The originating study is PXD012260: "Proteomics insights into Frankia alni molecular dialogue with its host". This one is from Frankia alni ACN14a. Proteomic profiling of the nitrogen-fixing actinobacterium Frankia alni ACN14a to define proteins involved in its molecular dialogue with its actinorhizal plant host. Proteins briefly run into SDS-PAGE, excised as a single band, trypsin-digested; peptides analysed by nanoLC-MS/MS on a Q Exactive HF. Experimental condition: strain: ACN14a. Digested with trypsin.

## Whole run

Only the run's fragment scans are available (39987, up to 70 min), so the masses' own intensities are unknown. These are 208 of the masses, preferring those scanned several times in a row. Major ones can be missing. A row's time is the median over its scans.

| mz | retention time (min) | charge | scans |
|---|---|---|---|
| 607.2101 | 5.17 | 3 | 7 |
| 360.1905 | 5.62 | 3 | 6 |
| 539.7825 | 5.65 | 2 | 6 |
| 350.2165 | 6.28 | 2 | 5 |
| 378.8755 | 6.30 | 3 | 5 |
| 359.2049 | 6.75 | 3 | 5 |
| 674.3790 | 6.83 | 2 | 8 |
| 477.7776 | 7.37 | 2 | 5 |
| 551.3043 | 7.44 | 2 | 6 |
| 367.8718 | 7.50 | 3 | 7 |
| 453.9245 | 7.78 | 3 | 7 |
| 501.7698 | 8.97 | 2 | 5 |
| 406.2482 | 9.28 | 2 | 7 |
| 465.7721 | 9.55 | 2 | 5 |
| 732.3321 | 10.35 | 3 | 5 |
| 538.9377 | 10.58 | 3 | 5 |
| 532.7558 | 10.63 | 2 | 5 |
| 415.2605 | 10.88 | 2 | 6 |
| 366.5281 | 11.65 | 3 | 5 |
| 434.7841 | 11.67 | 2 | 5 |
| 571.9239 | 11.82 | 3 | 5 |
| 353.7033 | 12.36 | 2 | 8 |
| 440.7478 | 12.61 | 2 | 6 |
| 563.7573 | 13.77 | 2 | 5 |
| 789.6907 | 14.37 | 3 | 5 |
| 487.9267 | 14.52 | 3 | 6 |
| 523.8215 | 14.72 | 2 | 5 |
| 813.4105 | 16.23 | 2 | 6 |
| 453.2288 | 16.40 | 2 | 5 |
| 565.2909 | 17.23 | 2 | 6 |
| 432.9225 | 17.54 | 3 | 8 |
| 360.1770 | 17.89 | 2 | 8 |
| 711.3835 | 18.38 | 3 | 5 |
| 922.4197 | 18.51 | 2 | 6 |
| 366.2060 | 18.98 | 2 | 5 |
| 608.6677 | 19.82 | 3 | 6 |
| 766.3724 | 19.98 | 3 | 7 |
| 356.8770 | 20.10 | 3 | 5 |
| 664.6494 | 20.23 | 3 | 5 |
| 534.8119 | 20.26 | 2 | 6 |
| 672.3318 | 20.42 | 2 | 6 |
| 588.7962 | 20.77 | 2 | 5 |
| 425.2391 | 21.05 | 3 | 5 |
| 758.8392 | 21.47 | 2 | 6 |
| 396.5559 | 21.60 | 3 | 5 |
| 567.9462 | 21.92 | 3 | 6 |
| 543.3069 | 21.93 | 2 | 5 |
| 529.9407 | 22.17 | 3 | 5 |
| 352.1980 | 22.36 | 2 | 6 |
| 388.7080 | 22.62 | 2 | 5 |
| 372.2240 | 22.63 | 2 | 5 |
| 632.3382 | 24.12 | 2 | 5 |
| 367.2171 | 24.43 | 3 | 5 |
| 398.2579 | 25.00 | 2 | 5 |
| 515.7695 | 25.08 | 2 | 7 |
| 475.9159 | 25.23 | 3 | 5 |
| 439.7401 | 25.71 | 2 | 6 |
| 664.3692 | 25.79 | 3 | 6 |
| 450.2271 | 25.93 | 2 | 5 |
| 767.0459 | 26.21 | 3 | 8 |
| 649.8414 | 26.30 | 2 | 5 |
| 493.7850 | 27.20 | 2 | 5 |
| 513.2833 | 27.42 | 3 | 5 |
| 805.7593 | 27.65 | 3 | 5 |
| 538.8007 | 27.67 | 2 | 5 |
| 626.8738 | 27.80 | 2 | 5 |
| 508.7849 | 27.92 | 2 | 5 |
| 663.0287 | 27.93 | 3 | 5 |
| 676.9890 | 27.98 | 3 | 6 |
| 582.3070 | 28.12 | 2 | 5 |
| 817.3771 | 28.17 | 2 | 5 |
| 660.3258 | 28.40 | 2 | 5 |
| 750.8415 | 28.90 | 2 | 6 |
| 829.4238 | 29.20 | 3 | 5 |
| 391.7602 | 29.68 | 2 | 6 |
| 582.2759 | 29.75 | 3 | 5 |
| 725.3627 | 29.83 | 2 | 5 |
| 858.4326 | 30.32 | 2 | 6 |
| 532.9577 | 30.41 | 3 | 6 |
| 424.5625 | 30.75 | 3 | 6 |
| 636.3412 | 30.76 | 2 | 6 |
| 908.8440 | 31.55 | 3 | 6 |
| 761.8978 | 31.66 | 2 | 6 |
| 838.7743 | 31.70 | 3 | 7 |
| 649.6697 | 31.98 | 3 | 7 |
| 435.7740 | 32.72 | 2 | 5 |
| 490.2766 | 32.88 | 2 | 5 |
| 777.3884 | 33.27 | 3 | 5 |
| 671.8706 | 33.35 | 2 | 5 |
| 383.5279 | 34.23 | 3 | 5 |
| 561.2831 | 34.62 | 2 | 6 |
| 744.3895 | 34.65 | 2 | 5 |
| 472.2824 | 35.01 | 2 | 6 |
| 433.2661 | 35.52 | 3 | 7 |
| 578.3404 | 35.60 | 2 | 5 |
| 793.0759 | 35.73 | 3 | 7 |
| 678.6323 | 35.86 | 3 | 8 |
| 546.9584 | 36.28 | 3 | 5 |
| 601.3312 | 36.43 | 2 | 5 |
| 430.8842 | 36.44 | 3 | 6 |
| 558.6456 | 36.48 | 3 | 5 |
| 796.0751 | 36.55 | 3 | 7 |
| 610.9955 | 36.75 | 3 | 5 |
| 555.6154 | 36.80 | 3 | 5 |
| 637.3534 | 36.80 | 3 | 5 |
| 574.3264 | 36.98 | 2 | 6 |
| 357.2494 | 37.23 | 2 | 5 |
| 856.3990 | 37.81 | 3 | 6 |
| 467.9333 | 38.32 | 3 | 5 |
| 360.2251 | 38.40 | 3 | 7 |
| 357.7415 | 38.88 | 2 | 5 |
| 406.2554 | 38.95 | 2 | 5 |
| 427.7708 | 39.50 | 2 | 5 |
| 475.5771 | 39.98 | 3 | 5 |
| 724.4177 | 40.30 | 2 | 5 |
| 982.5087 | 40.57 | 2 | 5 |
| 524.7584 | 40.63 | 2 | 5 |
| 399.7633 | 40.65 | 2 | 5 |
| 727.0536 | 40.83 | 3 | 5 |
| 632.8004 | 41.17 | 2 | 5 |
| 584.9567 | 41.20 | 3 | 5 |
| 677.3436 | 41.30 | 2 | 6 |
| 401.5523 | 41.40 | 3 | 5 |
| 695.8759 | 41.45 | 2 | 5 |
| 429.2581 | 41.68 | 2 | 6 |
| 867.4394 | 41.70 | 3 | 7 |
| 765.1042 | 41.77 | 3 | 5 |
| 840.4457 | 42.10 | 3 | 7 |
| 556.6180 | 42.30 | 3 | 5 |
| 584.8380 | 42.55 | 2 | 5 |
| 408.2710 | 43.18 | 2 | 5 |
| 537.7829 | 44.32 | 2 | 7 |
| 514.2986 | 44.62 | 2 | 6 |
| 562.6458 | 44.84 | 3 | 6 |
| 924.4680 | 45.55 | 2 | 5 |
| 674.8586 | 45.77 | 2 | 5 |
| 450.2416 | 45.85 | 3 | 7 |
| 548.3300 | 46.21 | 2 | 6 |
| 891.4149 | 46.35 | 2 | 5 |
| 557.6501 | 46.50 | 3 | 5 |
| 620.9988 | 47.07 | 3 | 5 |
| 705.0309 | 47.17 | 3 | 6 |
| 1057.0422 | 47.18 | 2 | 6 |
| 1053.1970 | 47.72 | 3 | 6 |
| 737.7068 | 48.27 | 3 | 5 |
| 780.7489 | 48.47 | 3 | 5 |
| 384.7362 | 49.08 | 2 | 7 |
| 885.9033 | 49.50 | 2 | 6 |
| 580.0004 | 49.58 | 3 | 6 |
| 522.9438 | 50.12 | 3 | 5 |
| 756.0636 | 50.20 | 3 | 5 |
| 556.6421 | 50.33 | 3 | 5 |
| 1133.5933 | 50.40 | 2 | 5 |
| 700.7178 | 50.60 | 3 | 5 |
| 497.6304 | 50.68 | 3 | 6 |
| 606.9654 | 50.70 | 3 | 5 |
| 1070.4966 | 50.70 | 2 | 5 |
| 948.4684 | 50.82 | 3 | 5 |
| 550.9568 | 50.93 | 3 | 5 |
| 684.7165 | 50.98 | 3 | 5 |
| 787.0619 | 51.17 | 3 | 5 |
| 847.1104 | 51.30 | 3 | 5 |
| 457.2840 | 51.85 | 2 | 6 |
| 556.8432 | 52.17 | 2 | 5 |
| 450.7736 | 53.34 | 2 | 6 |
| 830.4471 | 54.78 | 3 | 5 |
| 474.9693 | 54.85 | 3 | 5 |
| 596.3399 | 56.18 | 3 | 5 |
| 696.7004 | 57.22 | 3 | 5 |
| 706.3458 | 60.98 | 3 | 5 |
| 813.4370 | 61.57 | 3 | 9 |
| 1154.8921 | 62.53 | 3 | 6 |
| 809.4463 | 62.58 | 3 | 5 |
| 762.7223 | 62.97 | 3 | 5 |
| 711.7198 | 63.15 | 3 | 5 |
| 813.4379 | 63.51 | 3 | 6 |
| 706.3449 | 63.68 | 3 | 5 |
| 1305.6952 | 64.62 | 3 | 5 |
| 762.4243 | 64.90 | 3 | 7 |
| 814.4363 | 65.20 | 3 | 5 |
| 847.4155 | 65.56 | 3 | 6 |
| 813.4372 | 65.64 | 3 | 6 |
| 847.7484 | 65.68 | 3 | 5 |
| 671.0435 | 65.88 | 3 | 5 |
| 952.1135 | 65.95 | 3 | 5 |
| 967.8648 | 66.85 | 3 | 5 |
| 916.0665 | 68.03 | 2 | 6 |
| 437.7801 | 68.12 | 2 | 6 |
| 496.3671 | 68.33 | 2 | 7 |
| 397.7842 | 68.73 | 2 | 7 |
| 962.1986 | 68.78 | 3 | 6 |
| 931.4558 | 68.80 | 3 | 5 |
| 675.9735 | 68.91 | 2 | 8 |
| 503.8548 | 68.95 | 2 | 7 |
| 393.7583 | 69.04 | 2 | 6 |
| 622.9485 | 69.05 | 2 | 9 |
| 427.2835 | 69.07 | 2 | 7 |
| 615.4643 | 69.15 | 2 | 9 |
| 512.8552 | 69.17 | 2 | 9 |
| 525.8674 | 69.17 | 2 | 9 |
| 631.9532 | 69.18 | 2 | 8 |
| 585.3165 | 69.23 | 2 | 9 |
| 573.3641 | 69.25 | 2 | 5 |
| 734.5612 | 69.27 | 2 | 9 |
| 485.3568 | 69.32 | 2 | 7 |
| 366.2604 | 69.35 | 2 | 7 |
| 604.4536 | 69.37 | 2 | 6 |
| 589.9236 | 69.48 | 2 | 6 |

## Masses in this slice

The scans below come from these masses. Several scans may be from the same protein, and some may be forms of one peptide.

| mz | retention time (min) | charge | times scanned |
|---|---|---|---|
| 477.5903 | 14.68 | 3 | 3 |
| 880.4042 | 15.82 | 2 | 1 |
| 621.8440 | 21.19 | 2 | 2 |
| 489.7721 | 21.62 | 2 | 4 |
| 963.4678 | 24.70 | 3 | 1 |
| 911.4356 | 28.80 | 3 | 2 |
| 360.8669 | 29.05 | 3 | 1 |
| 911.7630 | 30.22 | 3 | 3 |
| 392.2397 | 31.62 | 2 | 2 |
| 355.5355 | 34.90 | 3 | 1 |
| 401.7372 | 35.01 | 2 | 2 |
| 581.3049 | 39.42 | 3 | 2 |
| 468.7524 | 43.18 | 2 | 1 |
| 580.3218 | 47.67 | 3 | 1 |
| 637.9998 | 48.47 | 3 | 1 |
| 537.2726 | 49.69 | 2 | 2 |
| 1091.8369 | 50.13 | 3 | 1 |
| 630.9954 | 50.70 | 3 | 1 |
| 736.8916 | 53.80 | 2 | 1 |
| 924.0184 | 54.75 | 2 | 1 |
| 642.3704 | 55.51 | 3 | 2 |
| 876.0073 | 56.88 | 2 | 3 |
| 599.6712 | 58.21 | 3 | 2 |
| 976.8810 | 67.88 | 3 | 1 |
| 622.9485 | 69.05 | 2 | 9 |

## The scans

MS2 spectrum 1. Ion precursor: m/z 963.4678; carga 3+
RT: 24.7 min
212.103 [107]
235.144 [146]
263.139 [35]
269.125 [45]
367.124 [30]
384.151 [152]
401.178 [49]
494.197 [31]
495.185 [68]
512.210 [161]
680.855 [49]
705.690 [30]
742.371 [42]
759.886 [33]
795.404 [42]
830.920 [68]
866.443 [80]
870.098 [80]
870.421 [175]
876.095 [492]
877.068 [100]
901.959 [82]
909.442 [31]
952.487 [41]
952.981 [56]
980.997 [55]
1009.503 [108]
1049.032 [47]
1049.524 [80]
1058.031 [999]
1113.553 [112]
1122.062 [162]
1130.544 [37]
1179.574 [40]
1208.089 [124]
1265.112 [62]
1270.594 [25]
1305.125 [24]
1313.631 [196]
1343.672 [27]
Candidate sequences:
1) YVPNGDQPGGTAAAASAPTATTANGSATGRR (0.99)
Peak identities: internal PN at 212.103; a2 at 235.144; b2 at 263.139; internal PNG at 269.125; internal PNGD at 384.151; internal PNGDQ at 512.210; y14++ at 680.855; y16++ at 759.886; y17++ at 795.404; y18++ at 830.920; y19++ at 866.443; y29+++ at 876.095; y20++ at 901.959; y21++ at 952.487; y21++ M+1 at 952.981; y22++ at 980.997; y23++ at 1009.503; y24-H2O++ at 1049.032; y24-NH3++ at 1049.524; y24++ at 1058.031; y25-NH3++ at 1113.553; y25++ at 1122.062; y26++ at 1179.574; y27++ at 1208.089; y28++ at 1265.112; y29-NH3++ at 1305.125; y29++ at 1313.631; y14-NH3 at 1343.672

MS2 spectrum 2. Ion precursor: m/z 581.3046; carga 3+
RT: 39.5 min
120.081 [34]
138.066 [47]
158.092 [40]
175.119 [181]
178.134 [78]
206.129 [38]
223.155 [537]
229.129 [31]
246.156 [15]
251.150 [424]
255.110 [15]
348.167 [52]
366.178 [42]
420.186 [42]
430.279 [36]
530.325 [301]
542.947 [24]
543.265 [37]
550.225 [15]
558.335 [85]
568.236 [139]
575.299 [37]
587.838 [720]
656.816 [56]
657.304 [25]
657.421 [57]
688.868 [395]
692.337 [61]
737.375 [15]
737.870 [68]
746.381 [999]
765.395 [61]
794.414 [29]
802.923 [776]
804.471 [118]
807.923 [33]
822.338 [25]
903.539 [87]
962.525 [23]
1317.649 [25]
Candidate sequences:
1) HLDSDDRVFVQALAR (0.99)
Peak identities: F immonium at 120.081; y1-NH3 at 158.092; y1 at 175.119; a2 at 223.155; y2-NH3 at 229.129; y2 at 246.156; b2 at 251.150; b3-H2O at 348.167; b3 at 366.178; b7++ at 420.186; y4 at 430.279; y9++ at 530.325; b5-H2O at 550.225; y5 at 558.335; b5 at 568.236; p-H2O+++ at 575.299; y10++ at 587.838; b11++ at 656.816; y12++ at 688.868; b12++ at 692.337; y13-H2O++ at 737.375; y13-NH3++ at 737.870; y13++ at 746.381; y14-NH3++ at 794.414; y14++ at 802.923; y7 at 804.471; b7-NH3 at 822.338; y8 at 903.539

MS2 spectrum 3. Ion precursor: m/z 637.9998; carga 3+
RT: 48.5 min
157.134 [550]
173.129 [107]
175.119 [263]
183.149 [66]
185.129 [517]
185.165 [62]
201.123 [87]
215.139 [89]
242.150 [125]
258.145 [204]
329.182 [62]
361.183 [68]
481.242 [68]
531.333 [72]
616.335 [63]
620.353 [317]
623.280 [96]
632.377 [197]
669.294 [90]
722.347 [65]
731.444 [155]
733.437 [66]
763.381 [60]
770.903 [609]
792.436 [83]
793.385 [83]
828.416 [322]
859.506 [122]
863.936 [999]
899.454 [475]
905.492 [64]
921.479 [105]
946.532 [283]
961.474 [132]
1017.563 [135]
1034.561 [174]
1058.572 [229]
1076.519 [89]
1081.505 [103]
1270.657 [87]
Candidate sequences: no confident match

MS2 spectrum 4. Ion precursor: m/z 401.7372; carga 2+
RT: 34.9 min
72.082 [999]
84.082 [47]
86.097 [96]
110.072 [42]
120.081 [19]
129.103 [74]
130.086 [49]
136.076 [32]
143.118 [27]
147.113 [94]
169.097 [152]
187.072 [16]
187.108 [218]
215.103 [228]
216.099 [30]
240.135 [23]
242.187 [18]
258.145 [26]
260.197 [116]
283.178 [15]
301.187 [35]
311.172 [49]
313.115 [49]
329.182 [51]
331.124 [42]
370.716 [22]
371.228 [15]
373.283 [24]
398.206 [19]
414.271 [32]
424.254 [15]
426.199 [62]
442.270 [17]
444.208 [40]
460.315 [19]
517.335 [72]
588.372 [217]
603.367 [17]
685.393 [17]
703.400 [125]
Candidate sequences:
1) VDAGSLLK (0.99)
Peak identities: V immonium at 72.082; K-NH3 immonium at 84.082; L/I immonium at 86.097; y1-H2O at 129.103; y1-NH3 at 130.086; y1 at 147.113; internal DA at 187.072; a2 at 187.108; b2 at 215.103; internal AGS at 216.099; y2-H2O at 242.187; a3 at 258.145; y2 at 260.197; internal AGSL at 329.182; internal DAGS at 331.124; internal GSLL at 371.228; y3 at 373.283; y4 at 460.315; y5 at 517.335; y6 at 588.372; y7-H2O at 685.393; y7 at 703.400

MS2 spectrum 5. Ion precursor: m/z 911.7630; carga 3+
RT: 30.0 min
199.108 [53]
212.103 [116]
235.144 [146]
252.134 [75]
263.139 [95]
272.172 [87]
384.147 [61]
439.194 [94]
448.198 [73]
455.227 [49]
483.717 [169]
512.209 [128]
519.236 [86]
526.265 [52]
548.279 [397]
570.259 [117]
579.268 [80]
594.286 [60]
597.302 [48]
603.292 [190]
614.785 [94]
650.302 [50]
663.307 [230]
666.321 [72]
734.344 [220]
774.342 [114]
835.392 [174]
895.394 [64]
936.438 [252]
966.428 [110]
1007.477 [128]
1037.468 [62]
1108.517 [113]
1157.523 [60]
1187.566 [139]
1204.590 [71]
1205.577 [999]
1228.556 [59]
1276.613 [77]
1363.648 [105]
Candidate sequences:
1) YVPNGDQPGGTAAAASAPTATTAN[+0.9840]GSATGR (0.99)
Peak identities: internal PT at 199.108; internal PN at 212.103; a2 at 235.144; b2 at 263.139; internal PGGTAA at 455.227; internal PNGDQ at 512.209; y6 at 548.279; y13-H2O++ at 594.286; y13++ at 603.292; y7 at 663.307; y8 at 734.344; b7 at 774.342; y9 at 835.392; y10 at 936.438; y11 at 1007.477; y12 at 1108.517; b12 at 1157.523; y13 at 1205.577; b13 at 1228.556; y14 at 1276.613; y15 at 1363.648

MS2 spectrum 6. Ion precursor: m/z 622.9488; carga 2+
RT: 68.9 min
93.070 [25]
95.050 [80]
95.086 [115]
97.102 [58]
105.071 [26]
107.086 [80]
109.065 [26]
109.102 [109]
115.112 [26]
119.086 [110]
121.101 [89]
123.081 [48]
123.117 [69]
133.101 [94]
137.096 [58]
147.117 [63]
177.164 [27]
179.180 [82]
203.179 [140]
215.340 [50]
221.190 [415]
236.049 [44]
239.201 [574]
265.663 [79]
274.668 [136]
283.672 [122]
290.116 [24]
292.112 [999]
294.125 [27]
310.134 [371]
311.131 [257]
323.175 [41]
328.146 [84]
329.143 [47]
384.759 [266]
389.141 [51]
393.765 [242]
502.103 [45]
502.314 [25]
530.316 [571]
Candidate sequences: no peptide assigned

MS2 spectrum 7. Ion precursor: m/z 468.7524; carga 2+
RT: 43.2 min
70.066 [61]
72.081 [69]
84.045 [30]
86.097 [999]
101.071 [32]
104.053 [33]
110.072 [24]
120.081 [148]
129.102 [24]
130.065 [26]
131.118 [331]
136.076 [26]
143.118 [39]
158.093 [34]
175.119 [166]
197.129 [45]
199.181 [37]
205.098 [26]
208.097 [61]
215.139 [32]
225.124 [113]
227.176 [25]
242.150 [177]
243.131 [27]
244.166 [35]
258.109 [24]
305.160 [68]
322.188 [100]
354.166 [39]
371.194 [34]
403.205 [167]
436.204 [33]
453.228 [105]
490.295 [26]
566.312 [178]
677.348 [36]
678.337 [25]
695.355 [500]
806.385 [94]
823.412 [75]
Candidate sequences:
1) LQELMFR (0.99)
Peak identities: E-H2O immonium at 84.045; L/I immonium at 86.097; Q immonium at 101.071; M immonium at 104.053; F immonium at 120.081; y1-NH3 at 158.093; y1 at 175.119; b2-NH3 at 225.124; b2 at 242.150; internal QE at 258.109; y2-NH3 at 305.160; y2 at 322.188; b3-NH3 at 354.166; b3 at 371.194; y6-H2O++ at 403.205; y3-NH3 at 436.204; y3 at 453.228; y4 at 566.312; y5-H2O at 677.348; y5 at 695.355; y6-NH3 at 806.385; y6 at 823.412

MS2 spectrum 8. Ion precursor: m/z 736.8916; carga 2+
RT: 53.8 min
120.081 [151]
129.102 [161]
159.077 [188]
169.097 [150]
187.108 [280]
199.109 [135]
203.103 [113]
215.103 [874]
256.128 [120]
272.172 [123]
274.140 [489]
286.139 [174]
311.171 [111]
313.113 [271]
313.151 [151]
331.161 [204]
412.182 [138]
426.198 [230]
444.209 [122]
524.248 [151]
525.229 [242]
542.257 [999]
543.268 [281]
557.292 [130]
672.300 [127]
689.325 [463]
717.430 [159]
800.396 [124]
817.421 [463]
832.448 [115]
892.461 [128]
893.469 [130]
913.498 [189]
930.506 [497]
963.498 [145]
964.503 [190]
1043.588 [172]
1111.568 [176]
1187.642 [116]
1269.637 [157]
Compared with scan 4, the neutral mass is about 670.31 Da heavier. Shared peaks include scan 4's b2. Shifted by that mass: that scan's y1 to 817.421 (y8 here), y2 to 930.506 (y9 here), y3 to 1043.588 (y10 here), y5 to 1187.642 (y12 here).
Candidate sequences:
1) VDAGSLLKFPNGPTG (0.99)
Peak identities: F immonium at 120.081; y2-H2O at 159.077; a2 at 187.108; internal PT at 199.109; b2 at 215.103; y3-H2O at 256.128; y3 at 274.140; b3 at 286.139; y4-H2O at 313.151; y4 at 331.161; b5-H2O at 412.182; y6-H2O at 524.248; y6-NH3 at 525.229; y6 at 542.257; y7-NH3 at 672.300; y7 at 689.325; y8-NH3 at 800.396; y8 at 817.421; y9 at 930.506; y10 at 1043.588; y12 at 1187.642

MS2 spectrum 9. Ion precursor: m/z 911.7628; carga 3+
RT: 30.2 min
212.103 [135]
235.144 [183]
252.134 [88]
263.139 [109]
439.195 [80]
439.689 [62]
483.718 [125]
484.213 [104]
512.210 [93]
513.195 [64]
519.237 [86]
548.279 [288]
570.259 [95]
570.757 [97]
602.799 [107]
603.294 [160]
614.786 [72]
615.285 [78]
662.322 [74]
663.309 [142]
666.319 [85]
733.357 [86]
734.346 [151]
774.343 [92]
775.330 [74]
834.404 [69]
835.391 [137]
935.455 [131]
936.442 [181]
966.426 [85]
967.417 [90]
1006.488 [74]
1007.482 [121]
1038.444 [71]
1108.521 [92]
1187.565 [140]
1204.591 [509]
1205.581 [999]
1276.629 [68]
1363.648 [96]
The same precursor as scan 5 and at about the same time. Recurring here: that scan's y9, y10, y11, y12, y13, y13++, y14 and y15.
Candidate sequences:
1) YVPNGDQPGGTAAAASAPTATTAN[+0.9840]GSATGR (0.90)
Peak identities: internal PN at 212.103; a2 at 235.144; b2 at 263.139; internal PNGDQ at 512.210; y6 at 548.279; y13++ at 603.294; y7 at 663.309; y8 at 734.346; b7 at 774.343; y9 at 835.391; y10 at 936.442; b10-H2O at 967.417; y11 at 1007.482; y12 at 1108.521; y27++ at 1187.565; y13 at 1205.581; y14 at 1276.629; y15 at 1363.648

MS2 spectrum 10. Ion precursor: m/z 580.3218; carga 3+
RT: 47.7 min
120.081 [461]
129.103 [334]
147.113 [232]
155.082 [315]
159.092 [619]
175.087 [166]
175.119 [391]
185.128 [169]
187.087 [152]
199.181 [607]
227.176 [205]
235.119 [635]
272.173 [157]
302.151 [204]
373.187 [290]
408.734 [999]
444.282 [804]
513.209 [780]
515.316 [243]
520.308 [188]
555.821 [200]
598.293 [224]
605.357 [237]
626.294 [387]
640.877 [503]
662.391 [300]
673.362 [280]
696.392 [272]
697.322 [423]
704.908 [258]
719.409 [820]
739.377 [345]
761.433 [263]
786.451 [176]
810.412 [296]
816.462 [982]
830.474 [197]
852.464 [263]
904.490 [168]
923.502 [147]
Candidate sequences:
1) LIPHYDIAPGFAPTVK (0.99)
Peak identities: F immonium at 120.081; y1-H2O at 129.103; y1 at 147.113; internal PG at 155.082; internal IA at 185.128; a2 at 199.181; b2 at 227.176; internal PH at 235.119; internal PGF at 302.151; internal APGF at 373.187; y8++ at 408.734; y4 at 444.282; internal PHYD at 513.209; y5 at 515.316; internal PHYDI at 626.294; y6 at 662.391; y7 at 719.409; b6 at 739.377; y8 at 816.462; b7 at 852.464; b8 at 923.502

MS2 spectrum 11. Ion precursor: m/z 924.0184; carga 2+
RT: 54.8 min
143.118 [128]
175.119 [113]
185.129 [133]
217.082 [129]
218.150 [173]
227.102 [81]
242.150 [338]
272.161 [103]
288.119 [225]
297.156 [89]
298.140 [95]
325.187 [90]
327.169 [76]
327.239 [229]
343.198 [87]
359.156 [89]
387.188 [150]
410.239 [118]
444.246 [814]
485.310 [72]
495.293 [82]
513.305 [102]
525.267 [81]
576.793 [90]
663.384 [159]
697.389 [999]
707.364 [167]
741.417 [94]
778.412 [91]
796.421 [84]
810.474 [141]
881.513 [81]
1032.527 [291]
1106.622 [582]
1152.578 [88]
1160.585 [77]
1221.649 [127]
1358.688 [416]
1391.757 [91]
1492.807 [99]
Candidate sequences:
1) LAGITGLDPQALPGVPEAK (0.99)
Peak identities: b2 at 185.129; y2 at 218.150; internal PE at 227.102; b3 at 242.150; internal GIT at 272.161; internal PQA at 297.156; internal PEA at 298.140; internal AGIT at 343.198; internal TGLD at 387.188; internal PQAL at 410.239; y4 at 444.246; a6 at 485.310; b6-H2O at 495.293; b6 at 513.305; y7 at 697.389; b8 at 741.417; y8 at 810.474; y9 at 881.513; y11 at 1106.622; y12 at 1221.649; y14 at 1391.757; y15 at 1492.807

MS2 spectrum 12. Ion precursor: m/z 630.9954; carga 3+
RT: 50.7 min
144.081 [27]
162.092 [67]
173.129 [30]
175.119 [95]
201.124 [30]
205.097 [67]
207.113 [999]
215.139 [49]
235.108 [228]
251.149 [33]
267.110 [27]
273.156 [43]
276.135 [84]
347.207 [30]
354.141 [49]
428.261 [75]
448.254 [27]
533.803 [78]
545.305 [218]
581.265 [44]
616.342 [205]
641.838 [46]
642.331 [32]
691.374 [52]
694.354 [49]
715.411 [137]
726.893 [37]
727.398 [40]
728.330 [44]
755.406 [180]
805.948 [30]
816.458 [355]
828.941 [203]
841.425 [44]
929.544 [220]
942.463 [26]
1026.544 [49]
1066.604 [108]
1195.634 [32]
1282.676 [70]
Candidate sequences:
1) SFFGAVSEHLTVAPSSVR (0.99)
Peak identities: internal TV-CO at 173.129; y1 at 175.119; internal TV at 201.124; internal FG at 205.097; a2 at 207.113; internal LT at 215.139; b2 at 235.108; internal HL at 251.149; internal EH at 267.110; y5++ at 273.156; internal FGA at 276.135; internal SEH at 354.141; y4 at 448.254; y10++ at 533.803; y5 at 545.305; y6 at 616.342; y12++ at 641.838; y13++ at 691.374; y7 at 715.411; y14++ at 726.893; y14++ M+1 at 727.398; y15++ at 755.406; y8 at 816.458; y16++ at 828.941; y9 at 929.544; y10 at 1066.604; y11 at 1195.634; y12 at 1282.676

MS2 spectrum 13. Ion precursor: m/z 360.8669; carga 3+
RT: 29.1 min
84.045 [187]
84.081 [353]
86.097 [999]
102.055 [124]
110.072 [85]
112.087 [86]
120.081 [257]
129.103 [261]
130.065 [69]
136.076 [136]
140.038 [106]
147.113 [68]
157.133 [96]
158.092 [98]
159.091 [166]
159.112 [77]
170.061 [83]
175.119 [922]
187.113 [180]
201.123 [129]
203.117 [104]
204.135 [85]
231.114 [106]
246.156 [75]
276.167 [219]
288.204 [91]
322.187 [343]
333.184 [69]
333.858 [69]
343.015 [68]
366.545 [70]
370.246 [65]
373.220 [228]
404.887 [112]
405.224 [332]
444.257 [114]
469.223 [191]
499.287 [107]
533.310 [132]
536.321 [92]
Candidate sequences:
1) KLQELM[+15.9949]FR (0.99)
Peak identities: E-H2O immonium at 84.045; K-NH3 immonium at 84.081; L/I immonium at 86.097; E immonium at 102.055; R-NH3 immonium at 112.087; F immonium at 120.081; y1-NH3 at 158.092; y1 at 175.119; y2 at 322.187; b3 at 370.246; y3-CH4SO at 405.224; y3 at 469.223; b4 at 499.287

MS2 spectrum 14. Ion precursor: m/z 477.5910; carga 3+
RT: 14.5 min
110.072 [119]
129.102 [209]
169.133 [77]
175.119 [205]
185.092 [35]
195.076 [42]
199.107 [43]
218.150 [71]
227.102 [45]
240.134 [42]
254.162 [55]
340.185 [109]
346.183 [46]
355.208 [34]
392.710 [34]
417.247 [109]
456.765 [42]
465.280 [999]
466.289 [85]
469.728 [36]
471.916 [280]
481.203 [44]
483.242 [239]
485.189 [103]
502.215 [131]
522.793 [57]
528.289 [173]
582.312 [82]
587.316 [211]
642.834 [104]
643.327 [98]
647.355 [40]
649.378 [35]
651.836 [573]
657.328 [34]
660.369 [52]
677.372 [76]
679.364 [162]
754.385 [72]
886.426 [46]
Candidate sequences:
1) RPTPPQPEPGAGAR (0.90)
Peak identities: y1 at 175.119; b2 at 254.162; b3 at 355.208; p-NH3+++ at 471.916; y6 at 528.289; a6 at 649.378; y7 at 657.328; b6 at 677.372; y8 at 754.385

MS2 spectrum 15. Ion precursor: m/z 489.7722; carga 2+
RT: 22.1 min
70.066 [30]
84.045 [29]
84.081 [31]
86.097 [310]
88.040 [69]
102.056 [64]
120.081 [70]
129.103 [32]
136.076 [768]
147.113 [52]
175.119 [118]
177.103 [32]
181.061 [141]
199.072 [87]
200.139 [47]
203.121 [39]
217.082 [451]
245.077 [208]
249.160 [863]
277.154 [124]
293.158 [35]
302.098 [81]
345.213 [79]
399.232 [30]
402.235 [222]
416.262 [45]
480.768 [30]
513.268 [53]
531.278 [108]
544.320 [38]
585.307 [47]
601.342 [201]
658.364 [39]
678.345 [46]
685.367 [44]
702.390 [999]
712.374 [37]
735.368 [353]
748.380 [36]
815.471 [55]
Candidate sequences:
1) YITGQQIR (0.99)
Peak identities: Q-NH3 immonium at 84.045; L/I immonium at 86.097; Y immonium at 136.076; y1 at 175.119; a2 at 249.160; b2 at 277.154; y3-NH3 at 399.232; y3 at 416.262; p-H2O++ at 480.768; y4 at 544.320; y5 at 601.342; y6-NH3 at 685.367; y6 at 702.390; y7 at 815.471

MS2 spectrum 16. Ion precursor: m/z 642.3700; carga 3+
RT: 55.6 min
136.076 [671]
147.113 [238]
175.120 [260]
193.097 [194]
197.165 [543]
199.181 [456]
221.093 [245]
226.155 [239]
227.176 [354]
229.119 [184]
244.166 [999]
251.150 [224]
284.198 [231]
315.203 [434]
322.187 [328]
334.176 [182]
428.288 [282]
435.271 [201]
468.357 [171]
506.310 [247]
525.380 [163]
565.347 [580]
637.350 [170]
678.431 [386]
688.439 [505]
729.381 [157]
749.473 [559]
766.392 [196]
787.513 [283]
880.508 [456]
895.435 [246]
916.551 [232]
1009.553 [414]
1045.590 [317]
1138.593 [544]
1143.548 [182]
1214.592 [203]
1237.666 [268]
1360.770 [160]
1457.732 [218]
Candidate sequences:
1) KILIGYVEEMALHLAPK (0.99)
Peak identities: Y immonium at 136.076; y1 at 147.113; internal GY-CO at 193.097; internal IL-CO at 199.181; internal GY at 221.093; y2-H2O at 226.155; internal IL at 227.176; internal VE at 229.119; y2 at 244.166; internal LH at 251.150; internal LIG at 284.198; y3 at 315.203; internal ALH at 322.187; internal IGY at 334.176; y4 at 428.288; internal ALHL at 435.271; b4 at 468.357; b5 at 525.380; y5 at 565.347; y6 at 678.431; b6 at 688.439; y13++ at 729.381; y7 at 749.473; b7 at 787.513; y8 at 880.508; b8 at 916.551; y9 at 1009.553; b9 at 1045.590; y10 at 1138.593; y11 at 1237.666; b12 at 1360.770; y13 at 1457.732

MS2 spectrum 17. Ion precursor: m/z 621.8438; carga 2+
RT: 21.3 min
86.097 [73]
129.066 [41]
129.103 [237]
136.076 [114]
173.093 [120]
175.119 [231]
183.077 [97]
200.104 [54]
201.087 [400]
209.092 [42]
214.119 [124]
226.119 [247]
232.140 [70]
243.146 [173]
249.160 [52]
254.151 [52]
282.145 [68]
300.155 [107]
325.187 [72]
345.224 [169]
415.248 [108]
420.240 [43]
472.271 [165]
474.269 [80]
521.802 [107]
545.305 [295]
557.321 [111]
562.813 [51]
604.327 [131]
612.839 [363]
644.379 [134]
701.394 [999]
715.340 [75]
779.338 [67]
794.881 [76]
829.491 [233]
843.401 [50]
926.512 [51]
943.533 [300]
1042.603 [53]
Candidate sequences:
1) EAVNKGVAELGR (0.99)
Peak identities: L/I immonium at 86.097; a2 at 173.093; y1 at 175.119; b2-H2O at 183.077; b2 at 201.087; internal VN at 214.119; y2 at 232.140; internal NK at 243.146; b3-H2O at 282.145; b3 at 300.155; y3 at 345.224; y8++ at 415.248; y9++ at 472.271; y4 at 474.269; y10++ at 521.802; y5 at 545.305; y11++ at 557.321; p-H2O++ at 612.839; y6 at 644.379; y7 at 701.394; y8 at 829.491; y9-NH3 at 926.512; y9 at 943.533; y10 at 1042.603

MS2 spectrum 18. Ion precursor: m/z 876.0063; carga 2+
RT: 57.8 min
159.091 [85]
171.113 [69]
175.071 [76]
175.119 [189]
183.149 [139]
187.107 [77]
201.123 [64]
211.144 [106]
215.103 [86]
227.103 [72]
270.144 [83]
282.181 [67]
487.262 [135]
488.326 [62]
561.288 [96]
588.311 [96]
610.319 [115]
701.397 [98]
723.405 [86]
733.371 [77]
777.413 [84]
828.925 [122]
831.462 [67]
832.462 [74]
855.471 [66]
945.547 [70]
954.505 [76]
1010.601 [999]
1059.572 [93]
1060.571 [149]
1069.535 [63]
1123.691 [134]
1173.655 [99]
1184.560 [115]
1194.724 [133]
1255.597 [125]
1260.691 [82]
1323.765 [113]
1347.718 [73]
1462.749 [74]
Candidate sequences:
1) GTVGLEALPLVLTPGASR (0.90)
Peak identities: internal GL at 171.113; y1 at 175.119; internal LP-CO at 183.149; internal TV at 201.123; internal LP at 211.144; internal ALP at 282.181; y5 at 487.262; y6 at 588.311; b7-H2O at 610.319; y7 at 701.397; b8-H2O at 723.405; y10 at 1010.601; y11 at 1123.691; y12 at 1194.724; y13 at 1323.765

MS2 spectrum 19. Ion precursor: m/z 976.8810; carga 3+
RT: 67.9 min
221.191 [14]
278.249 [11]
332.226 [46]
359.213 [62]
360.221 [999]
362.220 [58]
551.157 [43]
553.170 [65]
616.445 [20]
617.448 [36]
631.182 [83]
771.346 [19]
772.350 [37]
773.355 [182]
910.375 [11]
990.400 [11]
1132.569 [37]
Candidate sequences: unidentified

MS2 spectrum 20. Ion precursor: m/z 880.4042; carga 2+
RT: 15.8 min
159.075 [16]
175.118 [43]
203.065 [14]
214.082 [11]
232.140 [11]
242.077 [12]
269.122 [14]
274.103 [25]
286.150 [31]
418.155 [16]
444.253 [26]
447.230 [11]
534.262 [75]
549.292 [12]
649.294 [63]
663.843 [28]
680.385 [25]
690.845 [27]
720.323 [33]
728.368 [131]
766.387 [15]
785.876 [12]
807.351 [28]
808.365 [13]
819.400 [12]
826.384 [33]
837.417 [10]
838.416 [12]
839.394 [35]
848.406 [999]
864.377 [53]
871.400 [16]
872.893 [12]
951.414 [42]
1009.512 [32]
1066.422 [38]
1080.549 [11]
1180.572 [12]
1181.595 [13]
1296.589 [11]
Candidate sequences: no peptide assigned

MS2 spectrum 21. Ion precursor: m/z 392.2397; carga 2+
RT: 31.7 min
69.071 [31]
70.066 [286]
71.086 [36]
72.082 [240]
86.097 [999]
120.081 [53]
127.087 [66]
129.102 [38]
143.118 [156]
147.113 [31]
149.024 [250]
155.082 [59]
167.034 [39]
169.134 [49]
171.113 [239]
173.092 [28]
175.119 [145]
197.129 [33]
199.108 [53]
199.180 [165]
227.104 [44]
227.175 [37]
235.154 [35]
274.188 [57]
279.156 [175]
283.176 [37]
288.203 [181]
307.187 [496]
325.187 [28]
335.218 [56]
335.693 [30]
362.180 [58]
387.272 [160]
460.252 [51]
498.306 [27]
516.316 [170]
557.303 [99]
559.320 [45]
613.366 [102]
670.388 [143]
Candidate sequences:
1) IGPELVR (0.99)
Peak identities: P immonium at 70.066; V immonium at 72.082; L/I immonium at 86.097; internal GP-CO at 127.087; a2 at 143.118; internal GP at 155.082; b2 at 171.113; y1 at 175.119; internal PE-CO at 199.108; internal PE at 227.104; y2 at 274.188; y5++ at 307.187; y3 at 387.272; y4-H2O at 498.306; y4 at 516.316; y5 at 613.366; y6 at 670.388

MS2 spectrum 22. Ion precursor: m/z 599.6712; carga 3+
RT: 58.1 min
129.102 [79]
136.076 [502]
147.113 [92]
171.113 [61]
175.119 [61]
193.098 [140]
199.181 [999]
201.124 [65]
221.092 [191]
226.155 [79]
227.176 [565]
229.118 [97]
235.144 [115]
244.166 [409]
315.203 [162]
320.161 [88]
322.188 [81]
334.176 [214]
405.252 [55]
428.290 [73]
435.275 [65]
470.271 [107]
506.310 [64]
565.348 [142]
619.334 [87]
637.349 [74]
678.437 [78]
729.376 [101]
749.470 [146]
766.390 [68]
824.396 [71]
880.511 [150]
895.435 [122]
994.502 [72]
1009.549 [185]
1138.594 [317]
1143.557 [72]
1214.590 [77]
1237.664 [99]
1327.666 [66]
Against scan 16, the neutral mass is about 128.10 Da lighter. Shared peaks include scan 16's y5, y6, y7, y8, y9, y10, y11 and y13++.
Candidate sequences:
1) ILIGYVEEMALHLAPK (0.99)
Peak identities: y1-H2O at 129.102; Y immonium at 136.076; y1 at 147.113; internal IG at 171.113; internal GY-CO at 193.098; a2 at 199.181; internal VE-CO at 201.124; internal GY at 221.092; y2-H2O at 226.155; b2 at 227.176; internal VE at 229.118; y2 at 244.166; y3 at 315.203; internal GYV at 320.161; internal ALH at 322.188; internal IGY at 334.176; y4 at 428.290; internal ALHL at 435.275; y5 at 565.348; y11++ at 619.334; y6 at 678.437; y13++ at 729.376; y7 at 749.470; y8 at 880.511; y9 at 1009.549; y10 at 1138.594; y11 at 1237.664

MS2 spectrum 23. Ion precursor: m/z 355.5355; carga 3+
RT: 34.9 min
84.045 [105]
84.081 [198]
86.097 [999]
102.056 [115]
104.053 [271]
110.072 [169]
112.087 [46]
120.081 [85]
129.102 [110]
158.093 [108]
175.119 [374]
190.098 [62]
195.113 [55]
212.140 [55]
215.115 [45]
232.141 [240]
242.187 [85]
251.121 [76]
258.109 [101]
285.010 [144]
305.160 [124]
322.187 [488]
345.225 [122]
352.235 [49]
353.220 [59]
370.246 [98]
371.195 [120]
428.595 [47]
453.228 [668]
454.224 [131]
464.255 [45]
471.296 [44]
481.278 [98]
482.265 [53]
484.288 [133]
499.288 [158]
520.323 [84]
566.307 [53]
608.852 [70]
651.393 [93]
Against scan 13, this peptide measures about 15.99 Da lighter. The peaks in common include that scan's b3, b4, y1 and y2. Moved by the same mass: scan 13's y3 to 453.228.
Candidate sequences:
1) KLQELMFR (0.99)
Peak identities: E-H2O immonium at 84.045; K-NH3 immonium at 84.081; L/I immonium at 86.097; E immonium at 102.056; M immonium at 104.053; R-NH3 immonium at 112.087; F immonium at 120.081; y1-NH3 at 158.093; y1 at 175.119; b2 at 242.187; internal QE at 258.109; y2-NH3 at 305.160; y2 at 322.187; b3-H2O at 352.235; b3-NH3 at 353.220; b3 at 370.246; internal LQE at 371.195; y3 at 453.228; a4 at 471.296; b4-H2O at 481.278; b4-NH3 at 482.265; b4 at 499.288; y4 at 566.307

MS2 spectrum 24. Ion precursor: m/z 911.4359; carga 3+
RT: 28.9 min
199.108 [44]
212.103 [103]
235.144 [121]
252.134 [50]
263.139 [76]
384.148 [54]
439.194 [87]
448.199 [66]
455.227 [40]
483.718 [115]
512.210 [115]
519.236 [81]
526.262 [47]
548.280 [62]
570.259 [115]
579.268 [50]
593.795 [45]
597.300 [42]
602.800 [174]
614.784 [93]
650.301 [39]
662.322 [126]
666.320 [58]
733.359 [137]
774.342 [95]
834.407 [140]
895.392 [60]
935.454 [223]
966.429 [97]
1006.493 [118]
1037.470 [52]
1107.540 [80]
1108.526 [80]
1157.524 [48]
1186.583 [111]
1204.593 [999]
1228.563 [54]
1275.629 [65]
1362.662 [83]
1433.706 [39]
Compared with scan 9, the neutral mass is about 0.98 Da lighter. Shared peaks include scan 9's b2, b7 and y6. Moved by the same mass: that scan's y7 to 662.322, y8 to 733.359, y9 to 834.407, y10 to 935.454, y11 to 1006.493.
Candidate sequences:
1) YVPNGDQPGGTAAAASAPTATTANGSATGR (0.99)
Peak identities: internal PT at 199.108; internal PN at 212.103; a2 at 235.144; b2 at 263.139; internal PGGTAA at 455.227; internal PNGDQ at 512.210; y6 at 548.280; y13-H2O++ at 593.795; y13++ at 602.800; y7 at 662.322; y8 at 733.359; b7 at 774.342; y9 at 834.407; y10 at 935.454; y11 at 1006.493; y12 at 1107.540; b12 at 1157.524; y13-H2O at 1186.583; y13 at 1204.593; b13 at 1228.563; y14 at 1275.629; y15 at 1362.662; y16 at 1433.706

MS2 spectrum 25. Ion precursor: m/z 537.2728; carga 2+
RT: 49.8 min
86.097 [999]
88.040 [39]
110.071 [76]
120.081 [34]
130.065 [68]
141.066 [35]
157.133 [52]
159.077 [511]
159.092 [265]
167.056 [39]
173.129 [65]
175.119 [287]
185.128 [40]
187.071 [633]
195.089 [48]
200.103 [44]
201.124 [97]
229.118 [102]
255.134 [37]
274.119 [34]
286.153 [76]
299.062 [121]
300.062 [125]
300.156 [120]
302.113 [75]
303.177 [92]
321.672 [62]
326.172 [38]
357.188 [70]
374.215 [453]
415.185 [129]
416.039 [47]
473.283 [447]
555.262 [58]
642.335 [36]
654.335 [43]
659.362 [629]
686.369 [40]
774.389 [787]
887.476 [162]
Candidate sequences:
1) DALDWVAQR (0.99)
Peak identities: L/I immonium at 86.097; a1 at 88.040; internal AL-CO at 157.133; a2 at 159.077; W immonium at 159.092; y1 at 175.119; internal AL at 185.128; b2 at 187.071; internal AQ at 200.103; internal LD-CO at 201.124; internal LD at 229.118; internal DW-CO at 274.119; y2-NH3 at 286.153; b3 at 300.156; internal DW at 302.113; y2 at 303.177; y5-NH3++ at 321.672; y3-NH3 at 357.188; y3 at 374.215; b4 at 415.185; y4 at 473.283; y5-NH3 at 642.335; y5 at 659.362; y6 at 774.389; y7 at 887.476

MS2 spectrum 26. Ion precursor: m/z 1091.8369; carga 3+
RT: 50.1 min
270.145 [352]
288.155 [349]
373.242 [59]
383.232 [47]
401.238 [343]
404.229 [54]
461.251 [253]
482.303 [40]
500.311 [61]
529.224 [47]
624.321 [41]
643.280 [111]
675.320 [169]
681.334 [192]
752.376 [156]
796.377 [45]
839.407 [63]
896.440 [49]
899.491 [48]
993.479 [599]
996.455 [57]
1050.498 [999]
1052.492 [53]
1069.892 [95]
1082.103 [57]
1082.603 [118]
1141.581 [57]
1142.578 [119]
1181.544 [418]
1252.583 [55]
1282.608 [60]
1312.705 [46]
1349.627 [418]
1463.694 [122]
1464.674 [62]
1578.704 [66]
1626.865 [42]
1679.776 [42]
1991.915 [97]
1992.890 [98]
Candidate sequences:
1) SSIIVTGSTAAM[+15.9949]M[+15.9949]PNTTDNPAMGPGSAGYGWAK (0.99)
Peak identities: b3-H2O at 270.145; b3 at 288.155; b4-H2O at 383.232; b4 at 401.238; y3 at 404.229; y4 at 461.251; b5-H2O at 482.303; b5 at 500.311; internal PNTTD at 529.224; y5 at 624.321; y14++ at 675.320; y6 at 681.334; y7 at 752.376; y8 at 839.407; y9 at 896.440; b10-H2O at 899.491; y10 at 993.479; y20++ at 996.455; y11 at 1050.498; y12 at 1181.544; y13 at 1252.583; b13 at 1282.608; y14 at 1349.627; y15 at 1463.694; y16 at 1578.704; y17 at 1679.776; y20 at 1991.915

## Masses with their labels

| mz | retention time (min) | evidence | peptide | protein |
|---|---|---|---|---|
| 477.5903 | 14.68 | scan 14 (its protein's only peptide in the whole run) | RPTPPQPEPGAGAR | Zinc permease (Q0RTI2) (rests on one peptide) |
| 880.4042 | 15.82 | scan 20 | unknown | - |
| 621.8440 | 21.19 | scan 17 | EAVNKGVAELGR | Carveol dehydrogenase (Q0RTV6) |
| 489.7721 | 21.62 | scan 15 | YITGQQIR | Carveol dehydrogenase (Q0RTV6) |
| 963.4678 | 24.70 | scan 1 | YVPNGDQPGGTAAAASAPTATTANGSATGRR | Uncharacterized protein (Q0RRJ2) |
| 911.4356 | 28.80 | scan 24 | YVPNGDQPGGTAAAASAPTATTANGSATGR | Uncharacterized protein (Q0RRJ2) |
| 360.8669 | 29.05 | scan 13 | KLQELM[+15.9949]FR | Uncharacterized protein (Q0RRJ2) |
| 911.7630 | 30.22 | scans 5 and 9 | YVPNGDQPGGTAAAASAPTATTAN[+0.9840]GSATGR | Uncharacterized protein (Q0RRJ2) |
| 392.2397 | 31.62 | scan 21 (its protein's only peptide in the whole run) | IGPELVR | Uncharacterized protein (Q0RKM4) (rests on one peptide) |
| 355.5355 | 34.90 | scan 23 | KLQELMFR | Uncharacterized protein (Q0RRJ2) |
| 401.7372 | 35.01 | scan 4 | VDAGSLLK | Carveol dehydrogenase (Q0RTV6) |
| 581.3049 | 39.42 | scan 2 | HLDSDDRVFVQALAR | Uncharacterized protein (Q0RRJ2) |
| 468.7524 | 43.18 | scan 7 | LQELMFR | Uncharacterized protein (Q0RRJ2) |
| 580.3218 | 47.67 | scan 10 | LIPHYDIAPGFAPTVK | Cytochrome P450 (Q0RKF1) |
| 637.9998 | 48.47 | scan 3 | unknown | - |
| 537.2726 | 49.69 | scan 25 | DALDWVAQR | Uncharacterized protein (Q0RRJ2) |
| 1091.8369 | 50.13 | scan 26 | SSIIVTGSTAAM[+15.9949]M[+15.9949]PNTTDNPAMGPGSAGYGWAK | Carveol dehydrogenase (Q0RTV6) |
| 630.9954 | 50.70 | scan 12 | SFFGAVSEHLTVAPSSVR | Phosphotransacetylase (Q0RCX0) |
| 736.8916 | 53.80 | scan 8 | VDAGSLLKFPNGPTG | Carveol dehydrogenase (Q0RTV6) |
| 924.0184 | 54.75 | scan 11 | LAGITGLDPQALPGVPEAK | Phosphotransacetylase (Q0RCX0) |
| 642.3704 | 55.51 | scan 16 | KILIGYVEEMALHLAPK | Carveol dehydrogenase (Q0RTV6) |
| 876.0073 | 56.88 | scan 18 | GTVGLEALPLVLTPGASR | Cytochrome P450 (Q0RKF1) |
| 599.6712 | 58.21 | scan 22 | ILIGYVEEMALHLAPK | Carveol dehydrogenase (Q0RTV6) |
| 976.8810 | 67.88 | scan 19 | unknown | - |
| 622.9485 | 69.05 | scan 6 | unknown | - |

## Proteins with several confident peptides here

- Scans 1, 2, 5, 7, 9, 13, 23, 24 and 25: 6 peptides of Uncharacterized protein (FRAAL1164, Q0RRJ2). These scans cover residues 18-25, 35-49 and 65-104 of its 115 residues.
- Scans 4, 8, 15, 16, 17, 22 and 26: 7 peptides of Carveol dehydrogenase (FRAAL0316, Q0RTV6). These scans cover residues 85-96, 145-194 and 266-288 of its 288 residues.
- Scans 10 and 18: 2 peptides of Cytochrome P450 (FRAAL3363, Q0RKF1). These scans cover residues 359-374 and 378-395 of its 395 residues.
- Scans 11 and 12: 2 peptides of Phosphotransacetylase (FRAAL6080, Q0RCX0). These scans cover residues 85-103 and 166-183 of its 183 residues.